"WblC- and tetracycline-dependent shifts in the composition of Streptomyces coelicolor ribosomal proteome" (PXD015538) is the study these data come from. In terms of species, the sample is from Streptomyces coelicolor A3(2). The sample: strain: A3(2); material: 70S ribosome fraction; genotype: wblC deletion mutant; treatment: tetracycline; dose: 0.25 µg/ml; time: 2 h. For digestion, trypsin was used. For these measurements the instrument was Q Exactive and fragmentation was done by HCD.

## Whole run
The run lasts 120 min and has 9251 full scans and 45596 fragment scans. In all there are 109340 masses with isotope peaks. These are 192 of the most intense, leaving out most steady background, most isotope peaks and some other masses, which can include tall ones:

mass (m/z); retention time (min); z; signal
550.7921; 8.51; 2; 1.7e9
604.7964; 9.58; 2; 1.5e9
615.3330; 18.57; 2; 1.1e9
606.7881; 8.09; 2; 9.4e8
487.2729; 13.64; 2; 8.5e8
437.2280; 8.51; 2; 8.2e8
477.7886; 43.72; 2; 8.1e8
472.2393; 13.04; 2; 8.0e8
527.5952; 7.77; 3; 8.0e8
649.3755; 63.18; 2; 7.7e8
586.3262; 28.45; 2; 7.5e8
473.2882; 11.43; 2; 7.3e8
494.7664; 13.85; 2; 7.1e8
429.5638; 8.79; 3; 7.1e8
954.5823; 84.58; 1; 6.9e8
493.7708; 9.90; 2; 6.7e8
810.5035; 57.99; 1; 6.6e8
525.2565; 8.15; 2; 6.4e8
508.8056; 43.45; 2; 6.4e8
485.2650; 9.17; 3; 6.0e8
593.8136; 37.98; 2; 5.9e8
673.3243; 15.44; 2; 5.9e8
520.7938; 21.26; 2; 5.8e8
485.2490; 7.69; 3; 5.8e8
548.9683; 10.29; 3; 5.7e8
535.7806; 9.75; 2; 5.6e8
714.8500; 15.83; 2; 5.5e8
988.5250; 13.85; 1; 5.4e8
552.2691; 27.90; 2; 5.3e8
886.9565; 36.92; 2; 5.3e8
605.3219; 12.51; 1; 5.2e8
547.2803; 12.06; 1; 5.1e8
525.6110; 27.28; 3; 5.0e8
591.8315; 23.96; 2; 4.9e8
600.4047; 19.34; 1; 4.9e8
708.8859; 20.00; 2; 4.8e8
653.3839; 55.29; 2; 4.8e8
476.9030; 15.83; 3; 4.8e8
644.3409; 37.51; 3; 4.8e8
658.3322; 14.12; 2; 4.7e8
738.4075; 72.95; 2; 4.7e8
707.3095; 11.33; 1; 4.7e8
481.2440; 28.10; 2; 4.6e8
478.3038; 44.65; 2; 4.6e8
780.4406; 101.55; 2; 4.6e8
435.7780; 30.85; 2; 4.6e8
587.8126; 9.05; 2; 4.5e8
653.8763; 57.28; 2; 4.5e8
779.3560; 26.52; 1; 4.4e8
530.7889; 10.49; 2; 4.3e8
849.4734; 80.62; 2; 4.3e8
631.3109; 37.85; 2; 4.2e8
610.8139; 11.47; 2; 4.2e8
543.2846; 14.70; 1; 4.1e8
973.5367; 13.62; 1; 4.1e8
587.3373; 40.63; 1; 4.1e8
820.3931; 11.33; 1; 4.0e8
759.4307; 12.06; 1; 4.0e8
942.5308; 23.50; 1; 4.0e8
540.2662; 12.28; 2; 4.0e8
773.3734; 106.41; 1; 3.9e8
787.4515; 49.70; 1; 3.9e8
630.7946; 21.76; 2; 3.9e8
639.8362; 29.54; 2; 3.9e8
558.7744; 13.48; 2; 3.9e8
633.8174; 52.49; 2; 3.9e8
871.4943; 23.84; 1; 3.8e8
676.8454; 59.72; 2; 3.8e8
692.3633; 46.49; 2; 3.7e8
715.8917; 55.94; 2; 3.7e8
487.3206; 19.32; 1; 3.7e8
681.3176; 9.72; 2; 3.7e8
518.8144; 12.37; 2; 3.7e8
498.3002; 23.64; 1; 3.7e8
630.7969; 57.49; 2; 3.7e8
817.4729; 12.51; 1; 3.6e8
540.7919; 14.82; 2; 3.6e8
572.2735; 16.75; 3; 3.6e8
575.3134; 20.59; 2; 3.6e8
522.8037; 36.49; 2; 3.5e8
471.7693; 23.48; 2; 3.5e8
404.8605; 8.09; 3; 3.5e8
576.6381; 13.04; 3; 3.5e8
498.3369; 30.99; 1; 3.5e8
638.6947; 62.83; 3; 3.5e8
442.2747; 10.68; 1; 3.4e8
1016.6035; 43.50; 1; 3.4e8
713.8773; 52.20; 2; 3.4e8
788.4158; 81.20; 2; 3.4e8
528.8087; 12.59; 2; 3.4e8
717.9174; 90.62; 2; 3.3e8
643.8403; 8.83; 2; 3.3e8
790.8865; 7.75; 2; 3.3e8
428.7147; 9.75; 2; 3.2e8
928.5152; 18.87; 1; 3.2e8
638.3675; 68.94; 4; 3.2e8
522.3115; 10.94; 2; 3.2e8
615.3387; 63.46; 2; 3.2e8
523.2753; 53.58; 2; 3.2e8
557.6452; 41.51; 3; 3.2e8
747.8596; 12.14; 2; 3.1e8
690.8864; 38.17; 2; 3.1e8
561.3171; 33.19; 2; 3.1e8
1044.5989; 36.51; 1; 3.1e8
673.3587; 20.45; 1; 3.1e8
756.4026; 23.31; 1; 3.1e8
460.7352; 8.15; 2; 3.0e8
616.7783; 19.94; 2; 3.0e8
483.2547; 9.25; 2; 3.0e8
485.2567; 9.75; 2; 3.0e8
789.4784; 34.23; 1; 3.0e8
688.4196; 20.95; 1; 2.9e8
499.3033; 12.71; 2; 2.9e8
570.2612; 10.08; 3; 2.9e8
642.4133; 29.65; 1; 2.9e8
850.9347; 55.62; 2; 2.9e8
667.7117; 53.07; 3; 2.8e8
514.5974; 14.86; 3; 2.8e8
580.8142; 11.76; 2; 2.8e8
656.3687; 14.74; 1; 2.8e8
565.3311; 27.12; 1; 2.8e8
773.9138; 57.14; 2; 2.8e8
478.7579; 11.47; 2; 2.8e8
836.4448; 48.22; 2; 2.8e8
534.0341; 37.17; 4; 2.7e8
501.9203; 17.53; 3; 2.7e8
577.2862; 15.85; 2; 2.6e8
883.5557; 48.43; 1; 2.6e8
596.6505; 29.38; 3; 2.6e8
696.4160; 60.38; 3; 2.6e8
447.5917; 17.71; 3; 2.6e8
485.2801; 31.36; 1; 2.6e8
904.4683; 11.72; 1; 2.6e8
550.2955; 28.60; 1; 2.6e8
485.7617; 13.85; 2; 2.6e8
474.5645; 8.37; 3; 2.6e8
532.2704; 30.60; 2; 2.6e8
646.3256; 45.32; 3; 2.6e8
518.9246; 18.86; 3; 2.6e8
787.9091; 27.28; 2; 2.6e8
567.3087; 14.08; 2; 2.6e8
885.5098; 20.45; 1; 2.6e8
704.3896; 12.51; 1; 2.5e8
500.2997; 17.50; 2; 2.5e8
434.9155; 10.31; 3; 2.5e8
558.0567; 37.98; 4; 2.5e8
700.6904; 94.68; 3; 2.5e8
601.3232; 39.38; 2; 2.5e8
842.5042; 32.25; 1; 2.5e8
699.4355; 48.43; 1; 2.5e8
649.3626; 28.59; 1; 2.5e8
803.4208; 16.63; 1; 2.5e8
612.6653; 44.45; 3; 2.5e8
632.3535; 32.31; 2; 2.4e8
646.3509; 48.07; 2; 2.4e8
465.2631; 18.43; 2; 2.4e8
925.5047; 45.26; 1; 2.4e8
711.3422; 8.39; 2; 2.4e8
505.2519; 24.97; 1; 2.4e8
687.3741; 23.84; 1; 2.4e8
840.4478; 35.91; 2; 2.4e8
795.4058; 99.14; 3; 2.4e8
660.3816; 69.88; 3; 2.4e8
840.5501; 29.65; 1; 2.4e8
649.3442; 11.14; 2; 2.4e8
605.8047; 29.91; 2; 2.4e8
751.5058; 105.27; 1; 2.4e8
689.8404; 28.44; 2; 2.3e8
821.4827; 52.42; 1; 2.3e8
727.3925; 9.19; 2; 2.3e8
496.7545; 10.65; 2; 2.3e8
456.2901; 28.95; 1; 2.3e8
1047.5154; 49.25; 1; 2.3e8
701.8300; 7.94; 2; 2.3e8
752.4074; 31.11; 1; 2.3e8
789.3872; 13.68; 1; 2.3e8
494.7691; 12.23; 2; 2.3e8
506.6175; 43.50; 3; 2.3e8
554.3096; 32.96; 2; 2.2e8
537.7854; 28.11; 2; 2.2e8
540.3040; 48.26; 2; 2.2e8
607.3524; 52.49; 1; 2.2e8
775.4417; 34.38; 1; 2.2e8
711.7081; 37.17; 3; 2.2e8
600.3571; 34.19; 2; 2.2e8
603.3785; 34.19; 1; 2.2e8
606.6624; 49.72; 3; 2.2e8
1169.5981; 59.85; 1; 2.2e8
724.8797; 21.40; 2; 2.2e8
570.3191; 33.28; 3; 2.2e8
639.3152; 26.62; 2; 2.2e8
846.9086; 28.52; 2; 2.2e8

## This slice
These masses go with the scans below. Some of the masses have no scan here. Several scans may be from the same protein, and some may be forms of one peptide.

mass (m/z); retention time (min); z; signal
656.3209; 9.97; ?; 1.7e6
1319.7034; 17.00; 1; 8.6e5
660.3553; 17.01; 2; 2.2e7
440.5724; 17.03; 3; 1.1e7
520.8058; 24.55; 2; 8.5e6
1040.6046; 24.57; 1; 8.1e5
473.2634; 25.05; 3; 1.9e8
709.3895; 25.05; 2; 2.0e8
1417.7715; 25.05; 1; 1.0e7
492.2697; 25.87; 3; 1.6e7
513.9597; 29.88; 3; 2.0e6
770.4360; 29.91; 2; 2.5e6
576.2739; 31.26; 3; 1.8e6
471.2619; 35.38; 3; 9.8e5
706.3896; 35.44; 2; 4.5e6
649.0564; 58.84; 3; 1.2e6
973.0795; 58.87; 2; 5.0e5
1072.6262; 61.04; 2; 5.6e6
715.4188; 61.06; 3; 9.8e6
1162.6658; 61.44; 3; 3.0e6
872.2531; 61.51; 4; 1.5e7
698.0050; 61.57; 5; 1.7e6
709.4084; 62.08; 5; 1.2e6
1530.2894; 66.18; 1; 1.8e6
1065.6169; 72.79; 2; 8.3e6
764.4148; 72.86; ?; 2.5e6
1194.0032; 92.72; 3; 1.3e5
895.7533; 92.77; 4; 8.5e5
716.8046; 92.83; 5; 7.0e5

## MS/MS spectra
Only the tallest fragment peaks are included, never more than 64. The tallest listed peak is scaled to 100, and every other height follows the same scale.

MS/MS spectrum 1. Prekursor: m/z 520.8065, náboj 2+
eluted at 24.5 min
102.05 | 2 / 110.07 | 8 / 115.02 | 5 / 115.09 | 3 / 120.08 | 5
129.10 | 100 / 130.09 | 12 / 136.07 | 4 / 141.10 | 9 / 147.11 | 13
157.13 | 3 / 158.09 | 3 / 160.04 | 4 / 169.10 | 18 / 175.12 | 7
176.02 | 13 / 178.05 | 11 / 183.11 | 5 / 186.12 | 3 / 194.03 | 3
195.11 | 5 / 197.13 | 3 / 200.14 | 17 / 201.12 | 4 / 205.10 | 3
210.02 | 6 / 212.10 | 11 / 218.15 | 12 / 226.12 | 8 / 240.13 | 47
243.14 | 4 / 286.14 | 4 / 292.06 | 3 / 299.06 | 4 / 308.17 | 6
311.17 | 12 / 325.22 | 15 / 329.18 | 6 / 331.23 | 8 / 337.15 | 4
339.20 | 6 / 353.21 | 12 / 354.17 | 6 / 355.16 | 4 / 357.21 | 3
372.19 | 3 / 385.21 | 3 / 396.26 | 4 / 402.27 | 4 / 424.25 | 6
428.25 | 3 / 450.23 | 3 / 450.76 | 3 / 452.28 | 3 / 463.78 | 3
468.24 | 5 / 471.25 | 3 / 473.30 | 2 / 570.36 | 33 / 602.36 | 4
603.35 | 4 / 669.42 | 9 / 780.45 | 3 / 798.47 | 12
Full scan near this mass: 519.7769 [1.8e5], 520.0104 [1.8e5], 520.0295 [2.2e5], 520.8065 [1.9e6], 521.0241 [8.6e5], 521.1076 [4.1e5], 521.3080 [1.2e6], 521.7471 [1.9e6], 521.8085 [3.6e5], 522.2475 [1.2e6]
Assignment: [Carbamyl]-AKEVPAAIAK (prob. 85%) or none of these (prob. 15%)
Protein: Small ribosomal subunit protein uS5 (rpsE, P46790)
Fragment matches:
y1	147.11
y2	218.15
y3	331.23
y4	402.27
y5	473.30
y6	570.36
y7	669.42
y8	798.47
y9^2	463.78
b2	243.14
b3	372.19
b4	471.25
y1-H2O	129.10
y1-NH3	130.09
y2-H2O	200.14
y2-NH3	201.12
y8-H2O	780.45
b2-NH3	226.12
b3-H2O	354.17
b3-NH3	355.16
b6-H2O^2	311.17
internal-PAA	240.13
internal-VPAA	339.20
internal-PAAI	353.21
internal-KEV	357.21
imm E	102.05

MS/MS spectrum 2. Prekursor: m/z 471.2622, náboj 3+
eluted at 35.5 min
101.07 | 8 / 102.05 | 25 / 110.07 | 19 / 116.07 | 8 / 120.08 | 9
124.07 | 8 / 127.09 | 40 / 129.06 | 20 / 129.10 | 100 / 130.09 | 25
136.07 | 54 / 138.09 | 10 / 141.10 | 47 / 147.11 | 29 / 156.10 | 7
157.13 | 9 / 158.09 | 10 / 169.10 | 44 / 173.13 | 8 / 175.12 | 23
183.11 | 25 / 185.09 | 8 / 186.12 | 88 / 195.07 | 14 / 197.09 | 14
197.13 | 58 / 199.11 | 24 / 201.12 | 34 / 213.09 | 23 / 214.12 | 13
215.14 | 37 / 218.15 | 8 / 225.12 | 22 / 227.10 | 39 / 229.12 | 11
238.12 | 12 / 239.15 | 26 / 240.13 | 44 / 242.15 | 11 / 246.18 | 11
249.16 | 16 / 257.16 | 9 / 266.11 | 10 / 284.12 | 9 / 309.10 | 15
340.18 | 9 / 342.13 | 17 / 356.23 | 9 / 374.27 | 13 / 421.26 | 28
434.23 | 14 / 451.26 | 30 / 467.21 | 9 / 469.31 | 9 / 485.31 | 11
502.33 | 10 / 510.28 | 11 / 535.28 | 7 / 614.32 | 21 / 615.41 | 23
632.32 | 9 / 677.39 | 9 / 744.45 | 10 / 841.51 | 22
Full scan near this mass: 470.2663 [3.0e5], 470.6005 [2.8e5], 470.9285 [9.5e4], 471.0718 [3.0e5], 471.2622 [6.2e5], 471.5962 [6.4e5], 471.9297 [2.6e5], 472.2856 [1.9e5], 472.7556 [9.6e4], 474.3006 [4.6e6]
Assignment: EVPAAIAKGVEEAK (prob. 90%)
Protein: Small ribosomal subunit protein uS5 (rpsE, P46790)
Fragment matches:
y1	147.11
y2	218.15
y6	632.32
b2	229.12
y1-H2O	129.10
y1-NH3	130.09
y6-H2O	614.32
a1	102.05
a2	201.12

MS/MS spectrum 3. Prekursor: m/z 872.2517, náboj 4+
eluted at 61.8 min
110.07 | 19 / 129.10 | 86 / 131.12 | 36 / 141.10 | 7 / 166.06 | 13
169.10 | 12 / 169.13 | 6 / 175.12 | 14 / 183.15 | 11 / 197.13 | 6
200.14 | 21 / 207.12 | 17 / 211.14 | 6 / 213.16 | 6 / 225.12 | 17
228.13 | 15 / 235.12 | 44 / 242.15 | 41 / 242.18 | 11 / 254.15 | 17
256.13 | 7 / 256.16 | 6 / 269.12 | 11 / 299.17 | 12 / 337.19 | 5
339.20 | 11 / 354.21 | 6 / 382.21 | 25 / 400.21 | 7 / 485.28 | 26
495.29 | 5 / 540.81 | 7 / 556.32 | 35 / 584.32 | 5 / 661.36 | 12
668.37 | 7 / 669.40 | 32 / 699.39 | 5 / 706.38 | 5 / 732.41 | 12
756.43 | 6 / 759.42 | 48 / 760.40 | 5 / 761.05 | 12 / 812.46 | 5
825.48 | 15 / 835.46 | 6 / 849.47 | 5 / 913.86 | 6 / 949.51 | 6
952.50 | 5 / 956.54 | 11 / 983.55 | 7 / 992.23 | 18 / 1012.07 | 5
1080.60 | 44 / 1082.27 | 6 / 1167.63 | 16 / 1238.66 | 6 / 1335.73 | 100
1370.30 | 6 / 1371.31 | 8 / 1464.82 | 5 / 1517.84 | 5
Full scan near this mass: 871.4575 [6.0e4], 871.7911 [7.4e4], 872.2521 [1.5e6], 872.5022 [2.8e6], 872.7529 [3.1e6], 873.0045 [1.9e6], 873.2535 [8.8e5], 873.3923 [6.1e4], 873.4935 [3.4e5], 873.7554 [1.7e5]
Assignment: IQGTIPHPIQGEKAAGVVLLKPASPGTGVIAGGPVR (prob. 90%)
Protein: Small ribosomal subunit protein uS5 (rpsE, P46790)
Fragment matches:
y1	175.12
y5	485.28
y6	556.32
y7	669.40
y9	825.48
y11	983.55
y12	1080.60
y12^2	540.81
y13	1167.63
y13^2	584.32
y14	1238.66
y15	1335.73
y15^2	668.37
y16^2	732.41
y29^2	1370.30
y29^3	913.86
y34^3	1082.27
b2	242.15
b3	299.17
b4	400.21
b17^2	849.47
b20^2	1012.07
y3-NH3	354.21
b2-NH3	225.12
b4-H2O	382.21
b5-H2O	495.29
internal-PA-CO	141.10
internal-PA	169.10
internal-PV-CO	169.13
internal-IP-CO	183.15
internal-PV	197.13
internal-KA	200.14
internal-PH-CO	207.12
internal-IP	211.14
internal-VL	213.16
internal-AGV	228.13
internal-PH	235.12
internal-LK	242.18
internal-GPV	254.15
internal-PAS	256.13
internal-GVV	256.16
internal-PIQ	339.20
imm H	110.07

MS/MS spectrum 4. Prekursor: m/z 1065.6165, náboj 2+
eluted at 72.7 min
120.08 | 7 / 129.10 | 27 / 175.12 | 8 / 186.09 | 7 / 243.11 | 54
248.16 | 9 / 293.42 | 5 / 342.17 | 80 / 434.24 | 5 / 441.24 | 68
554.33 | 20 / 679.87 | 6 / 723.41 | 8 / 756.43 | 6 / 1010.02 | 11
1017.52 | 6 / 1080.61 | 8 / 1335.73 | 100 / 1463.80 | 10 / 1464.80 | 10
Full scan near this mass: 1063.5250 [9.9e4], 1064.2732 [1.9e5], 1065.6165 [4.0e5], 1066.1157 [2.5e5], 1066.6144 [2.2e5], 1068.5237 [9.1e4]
Assignment: [Carbamyl]-AAGVVLLKPASPGTGVIAGGPVR (prob. 40%) or none of these (prob. 60%)
Protein: Small ribosomal subunit protein uS5 (rpsE, P46790), if the peptide is right
Fragment matches:
y1	175.12
y12	1080.61
y15	1335.73
b2	186.09
b3	243.11
b4	342.17
b5	441.24
b6	554.33
y16-H2O^2	723.41

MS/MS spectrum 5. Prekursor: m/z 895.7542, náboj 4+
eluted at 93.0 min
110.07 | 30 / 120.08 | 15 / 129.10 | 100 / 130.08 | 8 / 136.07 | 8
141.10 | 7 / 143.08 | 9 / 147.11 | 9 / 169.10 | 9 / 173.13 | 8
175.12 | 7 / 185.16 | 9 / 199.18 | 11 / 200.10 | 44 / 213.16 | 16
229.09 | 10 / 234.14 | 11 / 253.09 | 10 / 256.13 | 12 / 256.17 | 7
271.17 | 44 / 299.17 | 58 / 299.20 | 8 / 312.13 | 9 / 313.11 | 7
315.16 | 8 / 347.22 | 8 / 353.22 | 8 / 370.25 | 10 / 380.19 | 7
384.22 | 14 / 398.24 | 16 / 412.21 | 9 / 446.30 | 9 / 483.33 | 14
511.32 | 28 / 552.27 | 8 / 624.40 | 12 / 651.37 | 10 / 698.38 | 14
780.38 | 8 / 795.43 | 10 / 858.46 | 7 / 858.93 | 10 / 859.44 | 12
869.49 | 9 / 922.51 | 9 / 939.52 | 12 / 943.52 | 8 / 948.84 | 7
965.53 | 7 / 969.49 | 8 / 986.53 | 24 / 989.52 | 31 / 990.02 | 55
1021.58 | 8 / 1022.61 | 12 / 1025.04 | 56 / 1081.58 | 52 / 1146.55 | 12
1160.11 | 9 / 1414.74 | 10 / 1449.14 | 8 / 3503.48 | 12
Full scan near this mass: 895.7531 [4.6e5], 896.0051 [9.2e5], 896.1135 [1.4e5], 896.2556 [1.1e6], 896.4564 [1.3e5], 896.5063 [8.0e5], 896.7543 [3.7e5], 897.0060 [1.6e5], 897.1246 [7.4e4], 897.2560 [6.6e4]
Assignment: AAGVVLLKPASPGTGVIAGGPVRAVLEC[Carbamidomethyl]AGIHDVLSK (prob. 90%)
Protein: Small ribosomal subunit protein uS5 (rpsE, P46790)
Fragment matches:
y1	147.11
y2	234.14
y3	347.22
y4	446.30
y6	698.38
y9	939.52
y19^2	989.52
y20^2	1025.04
y21^2	1081.58
y26^3	858.46
y29^2	1414.74
y29^3	943.52
b2	143.08
b3	200.10
b4	299.17
b5	398.24
b6	511.32
b7	624.40
y1-H2O	129.10
y1-NH3	130.08
b15-H2O^2	651.37
a4	271.17
a5	370.25
a6	483.33
internal-PA-CO	141.10
internal-PA	169.10
internal-VL-CO	185.16
internal-VL	213.16
internal-HD	253.09
internal-PAS	256.13
internal-GVV	256.17
internal-GTGV	315.16
internal-KPAS	384.22
imm H	110.07
y19^2 M+1	990.02

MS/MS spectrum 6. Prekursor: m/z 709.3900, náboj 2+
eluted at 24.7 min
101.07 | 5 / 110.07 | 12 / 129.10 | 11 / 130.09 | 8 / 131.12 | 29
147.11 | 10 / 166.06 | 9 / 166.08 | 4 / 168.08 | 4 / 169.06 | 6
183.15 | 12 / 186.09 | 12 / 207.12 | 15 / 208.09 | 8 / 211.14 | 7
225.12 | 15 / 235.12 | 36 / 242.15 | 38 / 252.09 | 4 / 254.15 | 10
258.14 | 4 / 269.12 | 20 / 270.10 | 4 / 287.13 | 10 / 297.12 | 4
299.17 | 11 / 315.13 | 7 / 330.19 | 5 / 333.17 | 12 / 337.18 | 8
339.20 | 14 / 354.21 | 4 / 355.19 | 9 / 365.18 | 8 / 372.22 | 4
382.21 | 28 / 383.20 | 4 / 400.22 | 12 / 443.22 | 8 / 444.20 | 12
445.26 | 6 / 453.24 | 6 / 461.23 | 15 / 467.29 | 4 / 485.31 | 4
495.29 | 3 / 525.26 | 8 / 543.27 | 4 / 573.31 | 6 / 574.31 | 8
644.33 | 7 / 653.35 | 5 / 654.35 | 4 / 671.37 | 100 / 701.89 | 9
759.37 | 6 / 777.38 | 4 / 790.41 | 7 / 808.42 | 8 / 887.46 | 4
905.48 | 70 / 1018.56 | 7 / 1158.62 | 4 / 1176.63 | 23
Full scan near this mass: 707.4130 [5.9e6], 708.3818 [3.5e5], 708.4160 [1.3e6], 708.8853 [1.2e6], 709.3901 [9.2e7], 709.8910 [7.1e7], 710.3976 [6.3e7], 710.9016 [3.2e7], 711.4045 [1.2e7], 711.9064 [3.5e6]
Compared with scan 3, the neutral mass is about 2068.21 Da lighter. Shared peaks include scan 3's b2, b3 and b4.
Assignment: IQGTIPHPIQGEK (prob. 99%)
Protein: Small ribosomal subunit protein uS5 (rpsE, P46790)
Fragment matches:
y1	147.11
y3	333.17
y4	461.23
y5	574.31
y6	671.37
y7	808.42
y8	905.48
y8^2	453.24
y9	1018.56
y11	1176.63
b2	242.15
b3	299.17
b4	400.22
y1-H2O	129.10
y1-NH3	130.09
y2-H2O	258.14
y4-H2O	443.22
y4-NH3	444.20
y6-H2O	653.35
y6-NH3	654.35
y7-H2O	790.41
y8-H2O	887.46
y11-H2O	1158.62
y12-NH3^2	644.33
b2-NH3	225.12
b4-H2O	382.21
b5-H2O	495.29
a4	372.22
internal-IP-CO	183.15
internal-QG	186.09
internal-PH-CO	207.12
internal-IP	211.14
internal-PH	235.12
internal-QGT-H2O	269.12
internal-QGT	287.13
internal-QGE-H2O	297.12
internal-QGE	315.13
internal-PIQ	339.20
internal-PIQGE	525.26
internal-PHPIQ	573.31
imm Q	101.07
imm H	110.07

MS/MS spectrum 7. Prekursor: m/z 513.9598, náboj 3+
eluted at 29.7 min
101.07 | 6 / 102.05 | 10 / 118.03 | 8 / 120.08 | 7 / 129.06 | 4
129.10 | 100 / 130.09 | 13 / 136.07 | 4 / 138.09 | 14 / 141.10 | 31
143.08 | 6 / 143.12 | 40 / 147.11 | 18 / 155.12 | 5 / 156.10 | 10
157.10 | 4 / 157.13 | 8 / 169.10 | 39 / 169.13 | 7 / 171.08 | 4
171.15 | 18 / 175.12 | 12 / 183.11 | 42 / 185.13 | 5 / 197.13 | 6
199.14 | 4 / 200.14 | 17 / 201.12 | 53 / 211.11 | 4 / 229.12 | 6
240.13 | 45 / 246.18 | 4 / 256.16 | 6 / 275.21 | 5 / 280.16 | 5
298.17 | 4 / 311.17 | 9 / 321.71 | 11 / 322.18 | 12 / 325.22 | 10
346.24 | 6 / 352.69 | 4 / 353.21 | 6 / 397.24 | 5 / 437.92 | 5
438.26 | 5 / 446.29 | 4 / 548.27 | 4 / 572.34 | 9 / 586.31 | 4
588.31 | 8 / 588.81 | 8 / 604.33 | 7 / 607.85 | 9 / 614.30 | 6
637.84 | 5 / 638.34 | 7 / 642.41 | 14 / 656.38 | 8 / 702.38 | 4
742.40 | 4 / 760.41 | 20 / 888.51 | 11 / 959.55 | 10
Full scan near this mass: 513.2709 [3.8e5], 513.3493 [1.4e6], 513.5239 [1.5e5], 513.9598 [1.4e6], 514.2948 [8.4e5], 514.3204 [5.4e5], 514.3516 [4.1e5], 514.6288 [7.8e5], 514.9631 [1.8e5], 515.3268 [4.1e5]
Compared with scan 2, the neutral mass is about 128.09 Da heavier. Recurring here: that scan's b2 and y1. Shifted by that mass: that scan's y2 to 346.24 (y3 here), y6 to 760.41 (y7 here).
Assignment: EVPAAIAKGVEEAKK (prob. 99%)
Protein: Small ribosomal subunit protein uS5 (rpsE, P46790)
Fragment matches:
y1	147.11
y2	275.21
y3	346.24
y5	604.33
y7	760.41
y8	888.51
y9	959.55
y11^2	572.34
y12^2	607.85
y13^2	656.38
y13^3	437.92
b2	229.12
y1-H2O	129.10
y1-NH3	130.09
y5-H2O	586.31
y7-H2O	742.40
b2-H2O	211.11
b12-H2O^2	588.81
a1	102.05
a2	201.12
a3	298.17
internal-PAA	240.13
internal-AAI	256.16
internal-PAAI	353.21
y13^3 M+1	438.26

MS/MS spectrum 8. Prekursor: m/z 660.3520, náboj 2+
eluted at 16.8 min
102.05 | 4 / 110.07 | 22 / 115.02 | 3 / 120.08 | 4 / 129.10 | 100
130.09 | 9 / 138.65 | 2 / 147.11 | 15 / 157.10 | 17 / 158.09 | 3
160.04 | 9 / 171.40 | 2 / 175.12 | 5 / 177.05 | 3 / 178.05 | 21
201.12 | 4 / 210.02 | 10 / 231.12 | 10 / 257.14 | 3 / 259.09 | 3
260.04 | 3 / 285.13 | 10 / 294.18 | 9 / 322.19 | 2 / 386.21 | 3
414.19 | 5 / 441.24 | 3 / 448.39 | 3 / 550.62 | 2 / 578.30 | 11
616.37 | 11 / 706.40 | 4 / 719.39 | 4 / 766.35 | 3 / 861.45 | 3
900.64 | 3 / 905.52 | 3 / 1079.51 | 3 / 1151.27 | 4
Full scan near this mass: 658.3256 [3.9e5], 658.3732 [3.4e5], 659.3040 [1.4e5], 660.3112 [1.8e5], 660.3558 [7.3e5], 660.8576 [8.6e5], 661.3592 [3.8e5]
Assignment: GVEEAKKHFFK (prob. 90%)
Protein: Small ribosomal subunit protein uS5 (rpsE, P46790)
Fragment matches:
y1	147.11
y2	294.18
y3	441.24
y4	578.30
y5	706.40
y7	905.52
b2	157.10
y1-NH3	130.09
b8-H2O	861.45
a2	129.10
internal-HF-CO	257.14
internal-EE	259.09
internal-HF	285.13
imm E	102.05
imm H	110.07
imm F	120.08

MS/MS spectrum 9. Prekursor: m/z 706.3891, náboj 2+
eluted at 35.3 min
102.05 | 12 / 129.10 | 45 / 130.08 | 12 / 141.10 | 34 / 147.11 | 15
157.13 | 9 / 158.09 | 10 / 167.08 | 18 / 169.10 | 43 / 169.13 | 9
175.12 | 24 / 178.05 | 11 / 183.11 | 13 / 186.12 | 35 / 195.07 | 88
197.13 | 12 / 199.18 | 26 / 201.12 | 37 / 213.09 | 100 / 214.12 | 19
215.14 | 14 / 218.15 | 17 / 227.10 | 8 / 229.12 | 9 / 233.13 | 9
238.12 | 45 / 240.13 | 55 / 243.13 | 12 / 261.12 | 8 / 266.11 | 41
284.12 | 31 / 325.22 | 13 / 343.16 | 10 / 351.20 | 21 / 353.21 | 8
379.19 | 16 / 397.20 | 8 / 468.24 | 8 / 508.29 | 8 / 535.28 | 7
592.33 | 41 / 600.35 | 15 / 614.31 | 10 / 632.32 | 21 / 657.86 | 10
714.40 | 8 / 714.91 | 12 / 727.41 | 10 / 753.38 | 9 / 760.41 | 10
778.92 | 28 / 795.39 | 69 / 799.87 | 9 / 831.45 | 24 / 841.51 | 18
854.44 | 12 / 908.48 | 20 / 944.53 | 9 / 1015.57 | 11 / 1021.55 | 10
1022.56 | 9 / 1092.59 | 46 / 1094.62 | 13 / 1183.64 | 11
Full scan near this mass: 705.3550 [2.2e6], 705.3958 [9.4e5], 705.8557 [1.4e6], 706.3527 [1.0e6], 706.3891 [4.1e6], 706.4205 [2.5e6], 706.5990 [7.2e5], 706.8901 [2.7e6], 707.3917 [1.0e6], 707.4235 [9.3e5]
Same neutral mass as scan 2, at another charge and at about the same time. The peaks in common include scan 2's b2, y1, y2 and y6.
Assignment: EVPAAIAKGVEEAK (prob. 99%)
Protein: Small ribosomal subunit protein uS5 (rpsE, P46790)
Fragment matches:
y1	147.11
y2	218.15
y6	632.32
y7	760.41
y8	831.45
y9	944.53
y10	1015.57
y10^2	508.29
y12^2	592.33
b2	229.12
b4	397.20
b5	468.24
y1-H2O	129.10
y1-NH3	130.08
y6-H2O	614.31
b4-H2O	379.19
a1	102.05
a2	201.12

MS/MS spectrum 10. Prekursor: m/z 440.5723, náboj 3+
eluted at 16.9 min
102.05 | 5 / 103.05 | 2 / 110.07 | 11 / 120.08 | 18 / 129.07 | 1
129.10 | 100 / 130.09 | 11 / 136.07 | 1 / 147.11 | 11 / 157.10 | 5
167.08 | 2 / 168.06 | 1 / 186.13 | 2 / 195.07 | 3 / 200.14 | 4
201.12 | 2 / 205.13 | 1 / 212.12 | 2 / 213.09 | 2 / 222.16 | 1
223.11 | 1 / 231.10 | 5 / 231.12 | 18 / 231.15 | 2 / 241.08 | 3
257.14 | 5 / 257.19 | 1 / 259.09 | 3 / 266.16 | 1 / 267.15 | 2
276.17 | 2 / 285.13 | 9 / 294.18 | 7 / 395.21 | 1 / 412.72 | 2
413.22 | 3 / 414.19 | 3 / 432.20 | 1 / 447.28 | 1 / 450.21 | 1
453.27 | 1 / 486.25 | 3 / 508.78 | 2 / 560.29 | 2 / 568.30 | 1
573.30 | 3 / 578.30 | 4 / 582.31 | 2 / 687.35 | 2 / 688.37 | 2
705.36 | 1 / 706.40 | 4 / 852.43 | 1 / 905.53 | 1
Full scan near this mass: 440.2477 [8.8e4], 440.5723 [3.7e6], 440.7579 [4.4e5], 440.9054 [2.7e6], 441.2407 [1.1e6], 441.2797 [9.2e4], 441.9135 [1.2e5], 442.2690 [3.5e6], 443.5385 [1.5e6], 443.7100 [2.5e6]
The same neutral mass as scan 8, in a different charge state and at about the same time. Shared peaks include that scan's b2, y1, y2, y4, y5 and y7.
Assignment: GVEEAKKHFFK (prob. 99%)
Protein: Small ribosomal subunit protein uS5 (rpsE, P46790)
Fragment matches:
y1	147.11
y2	294.18
y4	578.30
y5	706.40
y7	905.53
y7^2	453.27
y9^2	582.31
b2	157.10
y1-NH3	130.09
y2-H2O	276.17
y4-H2O	560.29
y8-H2O^2	508.78
y9-H2O^2	573.30
a2	129.10
internal-AK	200.14
internal-EE-CO	231.10
internal-EE-H2O	241.08
internal-HF-CO	257.14
internal-KK	257.19
internal-EE	259.09
internal-KH	266.16
internal-HF	285.13
internal-KHF	413.22
internal-HFF	432.20
imm E	102.05
imm H	110.07
imm F	120.08

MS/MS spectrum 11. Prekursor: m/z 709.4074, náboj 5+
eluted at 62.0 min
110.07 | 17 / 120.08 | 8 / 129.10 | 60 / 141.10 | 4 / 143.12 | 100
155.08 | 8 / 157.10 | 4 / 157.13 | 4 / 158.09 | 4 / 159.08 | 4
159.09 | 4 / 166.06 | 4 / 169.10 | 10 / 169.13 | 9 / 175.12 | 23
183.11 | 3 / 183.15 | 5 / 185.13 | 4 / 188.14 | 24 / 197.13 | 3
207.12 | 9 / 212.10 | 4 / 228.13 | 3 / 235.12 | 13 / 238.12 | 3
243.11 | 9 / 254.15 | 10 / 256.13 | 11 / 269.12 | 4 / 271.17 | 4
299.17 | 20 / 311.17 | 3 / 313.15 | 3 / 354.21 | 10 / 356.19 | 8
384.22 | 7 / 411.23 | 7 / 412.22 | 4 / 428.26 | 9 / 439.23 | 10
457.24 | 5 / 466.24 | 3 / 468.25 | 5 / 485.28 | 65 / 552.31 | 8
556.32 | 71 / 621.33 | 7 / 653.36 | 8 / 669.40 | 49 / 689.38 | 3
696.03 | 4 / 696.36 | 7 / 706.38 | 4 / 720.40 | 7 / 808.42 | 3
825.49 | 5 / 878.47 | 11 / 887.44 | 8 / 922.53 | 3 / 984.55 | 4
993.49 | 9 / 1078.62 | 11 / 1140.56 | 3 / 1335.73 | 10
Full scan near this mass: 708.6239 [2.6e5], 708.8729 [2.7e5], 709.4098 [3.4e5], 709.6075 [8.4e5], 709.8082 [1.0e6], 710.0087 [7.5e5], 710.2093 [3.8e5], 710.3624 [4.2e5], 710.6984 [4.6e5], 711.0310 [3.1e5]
Assignment: [Carbamidomethyl]-IQGTIPHPIQGEKAAGVVLLKPASPGTGVIAGGPVR (prob. 40%) or none of these (prob. 60%)
Protein: Small ribosomal subunit protein uS5 (rpsE, P46790), if the peptide is right
Fragment matches:
y1	175.12
y4	428.26
y5	485.28
y6	556.32
y7	669.40
y9	825.49
y15	1335.73
b2	299.17
b3	356.19
b4	457.24
y1-NH3	158.09
y3-NH3	354.21
y4-NH3	411.23
y5-NH3	468.25
b4-H2O	439.23
b5-H2O	552.31
a1	143.12
a2	271.17
internal-GV-CO	129.10
internal-PA-CO	141.10
internal-PG	155.08
internal-GV	157.10
internal-IA-CO	157.13
internal-GT	159.08
internal-PA	169.10
internal-PV-CO	169.13
internal-IA	185.13
internal-PV	197.13
internal-PH-CO	207.12
internal-GGP	212.10
internal-AGV	228.13
internal-PH	235.12
internal-PAS-H2O	238.12
internal-GPV	254.15
internal-PAS	256.13
internal-GGPV	311.17
internal-ASPG	313.15
internal-KPAS	384.22
internal-PGTGV	412.22
internal-PIQGEK	653.36
imm H	110.07

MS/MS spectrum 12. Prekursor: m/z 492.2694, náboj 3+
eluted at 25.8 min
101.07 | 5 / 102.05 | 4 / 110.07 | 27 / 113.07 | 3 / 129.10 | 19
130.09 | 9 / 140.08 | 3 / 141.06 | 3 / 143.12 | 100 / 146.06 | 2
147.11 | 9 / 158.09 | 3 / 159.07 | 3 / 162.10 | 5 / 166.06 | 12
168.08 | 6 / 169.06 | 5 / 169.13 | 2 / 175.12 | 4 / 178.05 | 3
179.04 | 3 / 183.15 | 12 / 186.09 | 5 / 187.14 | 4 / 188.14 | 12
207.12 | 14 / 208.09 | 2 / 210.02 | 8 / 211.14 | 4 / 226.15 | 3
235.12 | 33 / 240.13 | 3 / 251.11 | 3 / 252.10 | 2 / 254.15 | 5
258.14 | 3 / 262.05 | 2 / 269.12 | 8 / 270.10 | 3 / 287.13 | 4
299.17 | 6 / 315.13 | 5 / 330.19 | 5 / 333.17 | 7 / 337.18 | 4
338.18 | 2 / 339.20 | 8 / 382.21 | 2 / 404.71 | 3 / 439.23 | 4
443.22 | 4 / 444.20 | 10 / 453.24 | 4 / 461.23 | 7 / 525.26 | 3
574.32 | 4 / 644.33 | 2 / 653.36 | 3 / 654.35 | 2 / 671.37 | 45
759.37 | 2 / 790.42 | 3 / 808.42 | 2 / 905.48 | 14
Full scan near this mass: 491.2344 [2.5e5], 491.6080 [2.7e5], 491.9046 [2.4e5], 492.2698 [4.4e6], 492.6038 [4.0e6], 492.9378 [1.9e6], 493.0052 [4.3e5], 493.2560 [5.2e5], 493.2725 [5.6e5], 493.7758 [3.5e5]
Compared with scan 6, the neutral mass is about 57.02 Da heavier. Recurring here: scan 6's y1, y3, y4, y5, y6, y7, y8 and y8^2. Shifted by that mass: scan 6's b2 to 299.17.
Assignment: [Carbamidomethyl]-IQGTIPHPIQGEK (prob. 75%) or none of these (prob. 25%)
Protein: Small ribosomal subunit protein uS5 (rpsE, P46790), if the peptide is right
Fragment matches:
y1	147.11
y3	333.17
y4	461.23
y5	574.32
y6	671.37
y7	808.42
y7^2	404.71
y8	905.48
y8^2	453.24
b2	299.17
y1-H2O	129.10
y1-NH3	130.09
y2-H2O	258.14
y4-H2O	443.22
y4-NH3	444.20
y6-H2O	653.36
y6-NH3	654.35
y7-H2O	790.42
y12-NH3^2	644.33
b3-H2O	338.18
b4-H2O	439.23
a1	143.12
internal-GT-H2O	141.06
internal-QG-CO	158.09
internal-GT	159.07
internal-IP-CO	183.15
internal-QG	186.09
internal-PH-CO	207.12
internal-IP	211.14
internal-PH	235.12
internal-QGT-H2O	269.12
internal-QGT	287.13
internal-QGE	315.13
internal-PIQ	339.20
internal-PIQGE	525.26
imm Q	101.07
imm E	102.05
imm H	110.07

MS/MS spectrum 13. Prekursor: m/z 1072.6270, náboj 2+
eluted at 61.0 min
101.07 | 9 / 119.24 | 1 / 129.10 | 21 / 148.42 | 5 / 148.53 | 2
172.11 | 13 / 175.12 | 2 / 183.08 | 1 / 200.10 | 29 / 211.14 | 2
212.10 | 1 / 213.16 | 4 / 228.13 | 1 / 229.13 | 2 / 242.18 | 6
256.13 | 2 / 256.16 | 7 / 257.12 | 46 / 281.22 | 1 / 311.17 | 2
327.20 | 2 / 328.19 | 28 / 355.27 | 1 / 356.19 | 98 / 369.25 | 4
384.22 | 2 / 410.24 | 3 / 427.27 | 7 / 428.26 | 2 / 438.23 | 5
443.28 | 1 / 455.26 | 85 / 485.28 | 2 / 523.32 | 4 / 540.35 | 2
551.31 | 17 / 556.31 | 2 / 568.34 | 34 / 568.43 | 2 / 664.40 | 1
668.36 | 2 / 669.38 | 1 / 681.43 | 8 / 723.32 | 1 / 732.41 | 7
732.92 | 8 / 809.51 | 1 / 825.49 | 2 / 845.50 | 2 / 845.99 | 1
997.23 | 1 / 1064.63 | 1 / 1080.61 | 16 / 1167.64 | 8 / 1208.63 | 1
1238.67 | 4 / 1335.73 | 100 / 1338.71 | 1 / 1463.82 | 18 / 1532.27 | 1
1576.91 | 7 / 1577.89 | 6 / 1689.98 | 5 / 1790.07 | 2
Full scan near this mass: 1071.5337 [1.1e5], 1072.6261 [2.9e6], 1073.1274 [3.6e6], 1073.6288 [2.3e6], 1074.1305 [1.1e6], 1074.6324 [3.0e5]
Against scan 3, the neutral mass is about 1341.74 Da lighter. Shared peaks include scan 3's y6, y9, y12, y13, y14, y15, y15^2 and y16^2.
Assignment: [Carbamidomethyl]-AAGVVLLKPASPGTGVIAGGPVR (prob. 70%) or none of these (prob. 30%)
Protein: Small ribosomal subunit protein uS5 (rpsE, P46790), if the peptide is right
Fragment matches:
y1	175.12
y4	428.26
y5	485.28
y6	556.31
y9	825.49
y12	1080.61
y13	1167.64
y14	1238.67
y15	1335.73
y15^2	668.36
y16	1463.82
y16^2	732.41
y17	1576.91
y18	1689.98
y18^2	845.50
b2	200.10
b3	257.12
b4	356.19
b5	455.26
b6	568.34
b7	681.43
b8	809.51
b11	1064.63
a1	101.07
a2	172.11
a3	229.13
a4	328.19
a5	427.27
a6	540.35
internal-GGP	212.10
internal-VL	213.16
internal-AGV	228.13
internal-LK	242.18
internal-PAS	256.13
internal-GVV	256.16
internal-GGPV	311.17
internal-AGVV	327.20
internal-LLK	355.27
internal-GVVL	369.25
internal-KPAS	384.22
y16^2 M+1	732.92

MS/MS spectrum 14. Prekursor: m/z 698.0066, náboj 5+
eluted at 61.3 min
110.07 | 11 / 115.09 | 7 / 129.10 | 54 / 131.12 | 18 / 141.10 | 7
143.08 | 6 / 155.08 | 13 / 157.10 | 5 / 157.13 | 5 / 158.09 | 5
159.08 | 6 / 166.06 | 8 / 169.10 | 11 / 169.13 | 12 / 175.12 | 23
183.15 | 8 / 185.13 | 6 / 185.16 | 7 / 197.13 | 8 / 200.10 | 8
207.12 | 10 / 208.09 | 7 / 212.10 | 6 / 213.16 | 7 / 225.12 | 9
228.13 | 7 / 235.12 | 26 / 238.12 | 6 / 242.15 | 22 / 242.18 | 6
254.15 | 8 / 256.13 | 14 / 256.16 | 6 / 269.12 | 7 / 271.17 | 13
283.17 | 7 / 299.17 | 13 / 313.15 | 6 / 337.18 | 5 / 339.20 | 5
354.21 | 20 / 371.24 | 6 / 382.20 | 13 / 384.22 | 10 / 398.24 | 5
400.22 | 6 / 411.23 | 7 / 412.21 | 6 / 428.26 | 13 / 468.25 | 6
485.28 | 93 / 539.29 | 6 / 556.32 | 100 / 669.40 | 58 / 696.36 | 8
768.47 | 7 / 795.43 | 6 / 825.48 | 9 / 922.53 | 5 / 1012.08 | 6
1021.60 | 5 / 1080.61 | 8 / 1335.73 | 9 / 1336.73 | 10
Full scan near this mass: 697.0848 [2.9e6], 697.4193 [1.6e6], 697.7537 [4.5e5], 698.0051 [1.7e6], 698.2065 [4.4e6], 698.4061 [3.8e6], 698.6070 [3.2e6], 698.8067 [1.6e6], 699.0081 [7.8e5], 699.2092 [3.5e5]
Same neutral mass as scan 3, in a different charge state and at about the same time. The peaks in common include that scan's b20^2, y1, y5, y6, y7, y9, y12 and y15.
Assignment: IQGTIPHPIQGEKAAGVVLLKPASPGTGVIAGGPVR (prob. 90%)
Protein: Small ribosomal subunit protein uS5 (rpsE, P46790)
Fragment matches:
y1	175.12
y3	371.24
y4	428.26
y5	485.28
y6	556.32
y7	669.40
y8	768.47
y9	825.48
y12	1080.61
y15	1335.73
b2	242.15
b3	299.17
b4	400.22
b20^2	1012.08
y1-NH3	158.09
y3-NH3	354.21
y4-NH3	411.23
y5-NH3	468.25
y6-NH3	539.29
b2-NH3	225.12
b4-H2O	382.20
a3	271.17
internal-AA-CO	115.09
internal-GV-CO	129.10
internal-PA-CO	141.10
internal-AA	143.08
internal-PG	155.08
internal-GV	157.10
internal-IA-CO	157.13
internal-GT	159.08
internal-PA	169.10
internal-PV-CO	169.13
internal-IA	185.13
internal-VL-CO	185.16
internal-PV	197.13
internal-AAG	200.10
internal-PH-CO	207.12
internal-GGP	212.10
internal-VL	213.16
internal-AGV	228.13
internal-PH	235.12
internal-PAS-H2O	238.12
internal-LK	242.18
internal-GPV	254.15
internal-PAS	256.13
internal-GVV	256.16
internal-ASPG	313.15
internal-PIQ	339.20
internal-KPAS	384.22
imm H	110.07
y15 M+1	1336.73

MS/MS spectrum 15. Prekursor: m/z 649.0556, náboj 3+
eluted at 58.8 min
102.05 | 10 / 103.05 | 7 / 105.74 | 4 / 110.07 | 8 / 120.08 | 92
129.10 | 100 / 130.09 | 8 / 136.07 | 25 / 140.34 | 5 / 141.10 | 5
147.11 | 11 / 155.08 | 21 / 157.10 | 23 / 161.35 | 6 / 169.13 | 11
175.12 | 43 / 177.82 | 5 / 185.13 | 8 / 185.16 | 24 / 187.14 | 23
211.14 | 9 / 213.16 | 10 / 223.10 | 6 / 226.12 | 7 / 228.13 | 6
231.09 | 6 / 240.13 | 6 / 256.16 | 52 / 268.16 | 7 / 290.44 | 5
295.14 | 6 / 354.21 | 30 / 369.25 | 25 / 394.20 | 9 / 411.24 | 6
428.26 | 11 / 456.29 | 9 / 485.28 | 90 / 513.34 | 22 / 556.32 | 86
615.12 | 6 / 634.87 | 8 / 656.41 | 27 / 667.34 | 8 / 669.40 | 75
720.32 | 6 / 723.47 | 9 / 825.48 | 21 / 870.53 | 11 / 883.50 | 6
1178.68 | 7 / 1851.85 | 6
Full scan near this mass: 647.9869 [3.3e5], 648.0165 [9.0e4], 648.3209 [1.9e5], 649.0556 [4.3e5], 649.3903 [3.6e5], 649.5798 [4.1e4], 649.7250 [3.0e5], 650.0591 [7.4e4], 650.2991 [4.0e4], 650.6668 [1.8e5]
Against scan 3, the neutral mass is about 1540.83 Da lighter. Recurring here: scan 3's y1, y5, y6, y7 and y9.
Assignment: GVVLLKPASPGTGVIAGGPVR (prob. 90%)
Protein: Small ribosomal subunit protein uS5 (rpsE, P46790)
Fragment matches:
y1	175.12
y4	428.26
y5	485.28
y6	556.32
y7	669.40
y9	825.48
b2	157.10
b3	256.16
b4	369.25
y3-NH3	354.21
y4-NH3	411.24
a2	129.10
internal-PG	155.08
internal-IA	185.13
internal-VL-CO	185.16
internal-VL	213.16

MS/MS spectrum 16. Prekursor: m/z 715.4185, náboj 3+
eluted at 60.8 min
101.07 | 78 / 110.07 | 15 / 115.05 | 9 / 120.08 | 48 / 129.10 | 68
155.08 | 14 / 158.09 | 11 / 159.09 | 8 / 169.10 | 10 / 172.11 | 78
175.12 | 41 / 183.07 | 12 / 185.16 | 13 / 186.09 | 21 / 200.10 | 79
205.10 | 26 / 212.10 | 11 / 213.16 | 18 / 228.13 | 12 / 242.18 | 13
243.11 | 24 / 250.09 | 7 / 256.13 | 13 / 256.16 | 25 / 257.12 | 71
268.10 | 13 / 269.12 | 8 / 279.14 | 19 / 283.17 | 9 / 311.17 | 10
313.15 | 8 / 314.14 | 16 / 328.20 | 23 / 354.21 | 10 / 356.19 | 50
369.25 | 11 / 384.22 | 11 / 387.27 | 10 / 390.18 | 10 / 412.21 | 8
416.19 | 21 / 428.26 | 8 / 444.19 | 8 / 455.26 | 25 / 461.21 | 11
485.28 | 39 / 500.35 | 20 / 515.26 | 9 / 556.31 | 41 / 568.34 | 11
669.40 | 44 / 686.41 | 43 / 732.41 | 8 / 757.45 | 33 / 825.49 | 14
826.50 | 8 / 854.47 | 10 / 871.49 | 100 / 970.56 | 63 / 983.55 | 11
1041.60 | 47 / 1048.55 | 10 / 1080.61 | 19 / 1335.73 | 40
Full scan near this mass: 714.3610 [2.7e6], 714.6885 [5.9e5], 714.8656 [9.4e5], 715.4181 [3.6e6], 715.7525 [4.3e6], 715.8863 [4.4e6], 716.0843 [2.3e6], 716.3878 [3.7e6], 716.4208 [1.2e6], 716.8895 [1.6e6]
Relative to scan 15, this peptide measures about 199.09 Da heavier. Shared peaks include scan 15's y1, y4, y5, y6, y7 and y9. Shifted by that mass: scan 15's b2 to 356.19 (b4 here), b3 to 455.26 (b5 here), b4 to 568.34 (b6 here).
Assignment: [Carbamidomethyl]-AAGVVLLKPASPGTGVIAGGPVR (prob. 75%) or none of these (prob. 25%)
Protein: Small ribosomal subunit protein uS5 (rpsE, P46790), if the peptide is right
Fragment matches:
y1	175.12
y4	428.26
y5	485.28
y6	556.31
y7	669.40
y9	825.49
y11	983.55
y12	1080.61
y15	1335.73
y16^2	732.41
b2	200.10
b3	257.12
b4	356.19
b5	455.26
b6	568.34
y1-NH3	158.09
y3-NH3	354.21
a1	101.07
a2	172.11
a4	328.20
internal-GG	115.05
internal-PG	155.08
internal-PA	169.10
internal-VL-CO	185.16
internal-AGG	186.09
internal-GGP	212.10
internal-VL	213.16
internal-AGV	228.13
internal-LK	242.18
internal-PAS	256.13
internal-GVV	256.16
internal-GGPV	311.17
internal-ASPG	313.15
internal-GVVL	369.25
internal-KPAS	384.22
internal-PGTGV	412.21

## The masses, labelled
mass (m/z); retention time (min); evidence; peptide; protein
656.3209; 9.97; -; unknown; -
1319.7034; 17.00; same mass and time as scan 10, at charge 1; GVEEAKKHFFK; rpsE
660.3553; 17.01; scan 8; GVEEAKKHFFK; rpsE
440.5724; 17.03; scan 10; GVEEAKKHFFK; rpsE
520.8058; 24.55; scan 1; [Carbamyl]-AKEVPAAIAK; rpsE
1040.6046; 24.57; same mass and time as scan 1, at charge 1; [Carbamyl]-AKEVPAAIAK; rpsE
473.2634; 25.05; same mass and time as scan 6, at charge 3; IQGTIPHPIQGEK; rpsE
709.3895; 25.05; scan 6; IQGTIPHPIQGEK; rpsE
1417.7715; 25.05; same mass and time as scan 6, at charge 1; IQGTIPHPIQGEK; rpsE
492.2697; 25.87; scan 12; [Carbamidomethyl]-IQGTIPHPIQGEK (uncertain); rpsE, if the peptide is right
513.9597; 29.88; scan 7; EVPAAIAKGVEEAKK; rpsE
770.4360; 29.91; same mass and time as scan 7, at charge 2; EVPAAIAKGVEEAKK; rpsE
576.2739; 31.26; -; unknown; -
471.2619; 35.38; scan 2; EVPAAIAKGVEEAK; rpsE
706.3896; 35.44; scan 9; EVPAAIAKGVEEAK; rpsE
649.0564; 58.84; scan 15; GVVLLKPASPGTGVIAGGPVR; rpsE
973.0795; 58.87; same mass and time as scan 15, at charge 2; GVVLLKPASPGTGVIAGGPVR; rpsE
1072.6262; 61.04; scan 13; [Carbamidomethyl]-AAGVVLLKPASPGTGVIAGGPVR (uncertain); rpsE, if the peptide is right
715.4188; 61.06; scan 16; [Carbamidomethyl]-AAGVVLLKPASPGTGVIAGGPVR (uncertain); rpsE, if the peptide is right
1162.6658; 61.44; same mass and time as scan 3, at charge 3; IQGTIPHPIQGEKAAGVVLLKPASPGTGVIAGGPVR; rpsE
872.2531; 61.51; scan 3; IQGTIPHPIQGEKAAGVVLLKPASPGTGVIAGGPVR; rpsE
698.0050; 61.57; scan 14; IQGTIPHPIQGEKAAGVVLLKPASPGTGVIAGGPVR; rpsE
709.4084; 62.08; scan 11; [Carbamidomethyl]-IQGTIPHPIQGEKAAGVVLLKPASPGTGVIAGGPVR (only a guess); rpsE, if the peptide is right
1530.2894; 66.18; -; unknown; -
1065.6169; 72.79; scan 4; [Carbamyl]-AAGVVLLKPASPGTGVIAGGPVR (only a guess); rpsE, if the peptide is right
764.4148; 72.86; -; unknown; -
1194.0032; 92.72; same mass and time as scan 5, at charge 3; AAGVVLLKPASPGTGVIAGGPVRAVLEC[Carbamidomethyl]AGIHDVLSK; rpsE
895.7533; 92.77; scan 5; AAGVVLLKPASPGTGVIAGGPVRAVLEC[Carbamidomethyl]AGIHDVLSK; rpsE
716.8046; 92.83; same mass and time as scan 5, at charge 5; AAGVVLLKPASPGTGVIAGGPVRAVLEC[Carbamidomethyl]AGIHDVLSK; rpsE

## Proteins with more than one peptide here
- Scans 1, 2, 3, 5, 6, 7, 8, 9, 10, 14 and 15: 8 peptides of Small ribosomal subunit protein uS5 (rpsE, P46790). These scans cover residues 76-96 and 100-149 of its 201 residues. Scans 4, 11, 12, 13 and 16 may belong here too.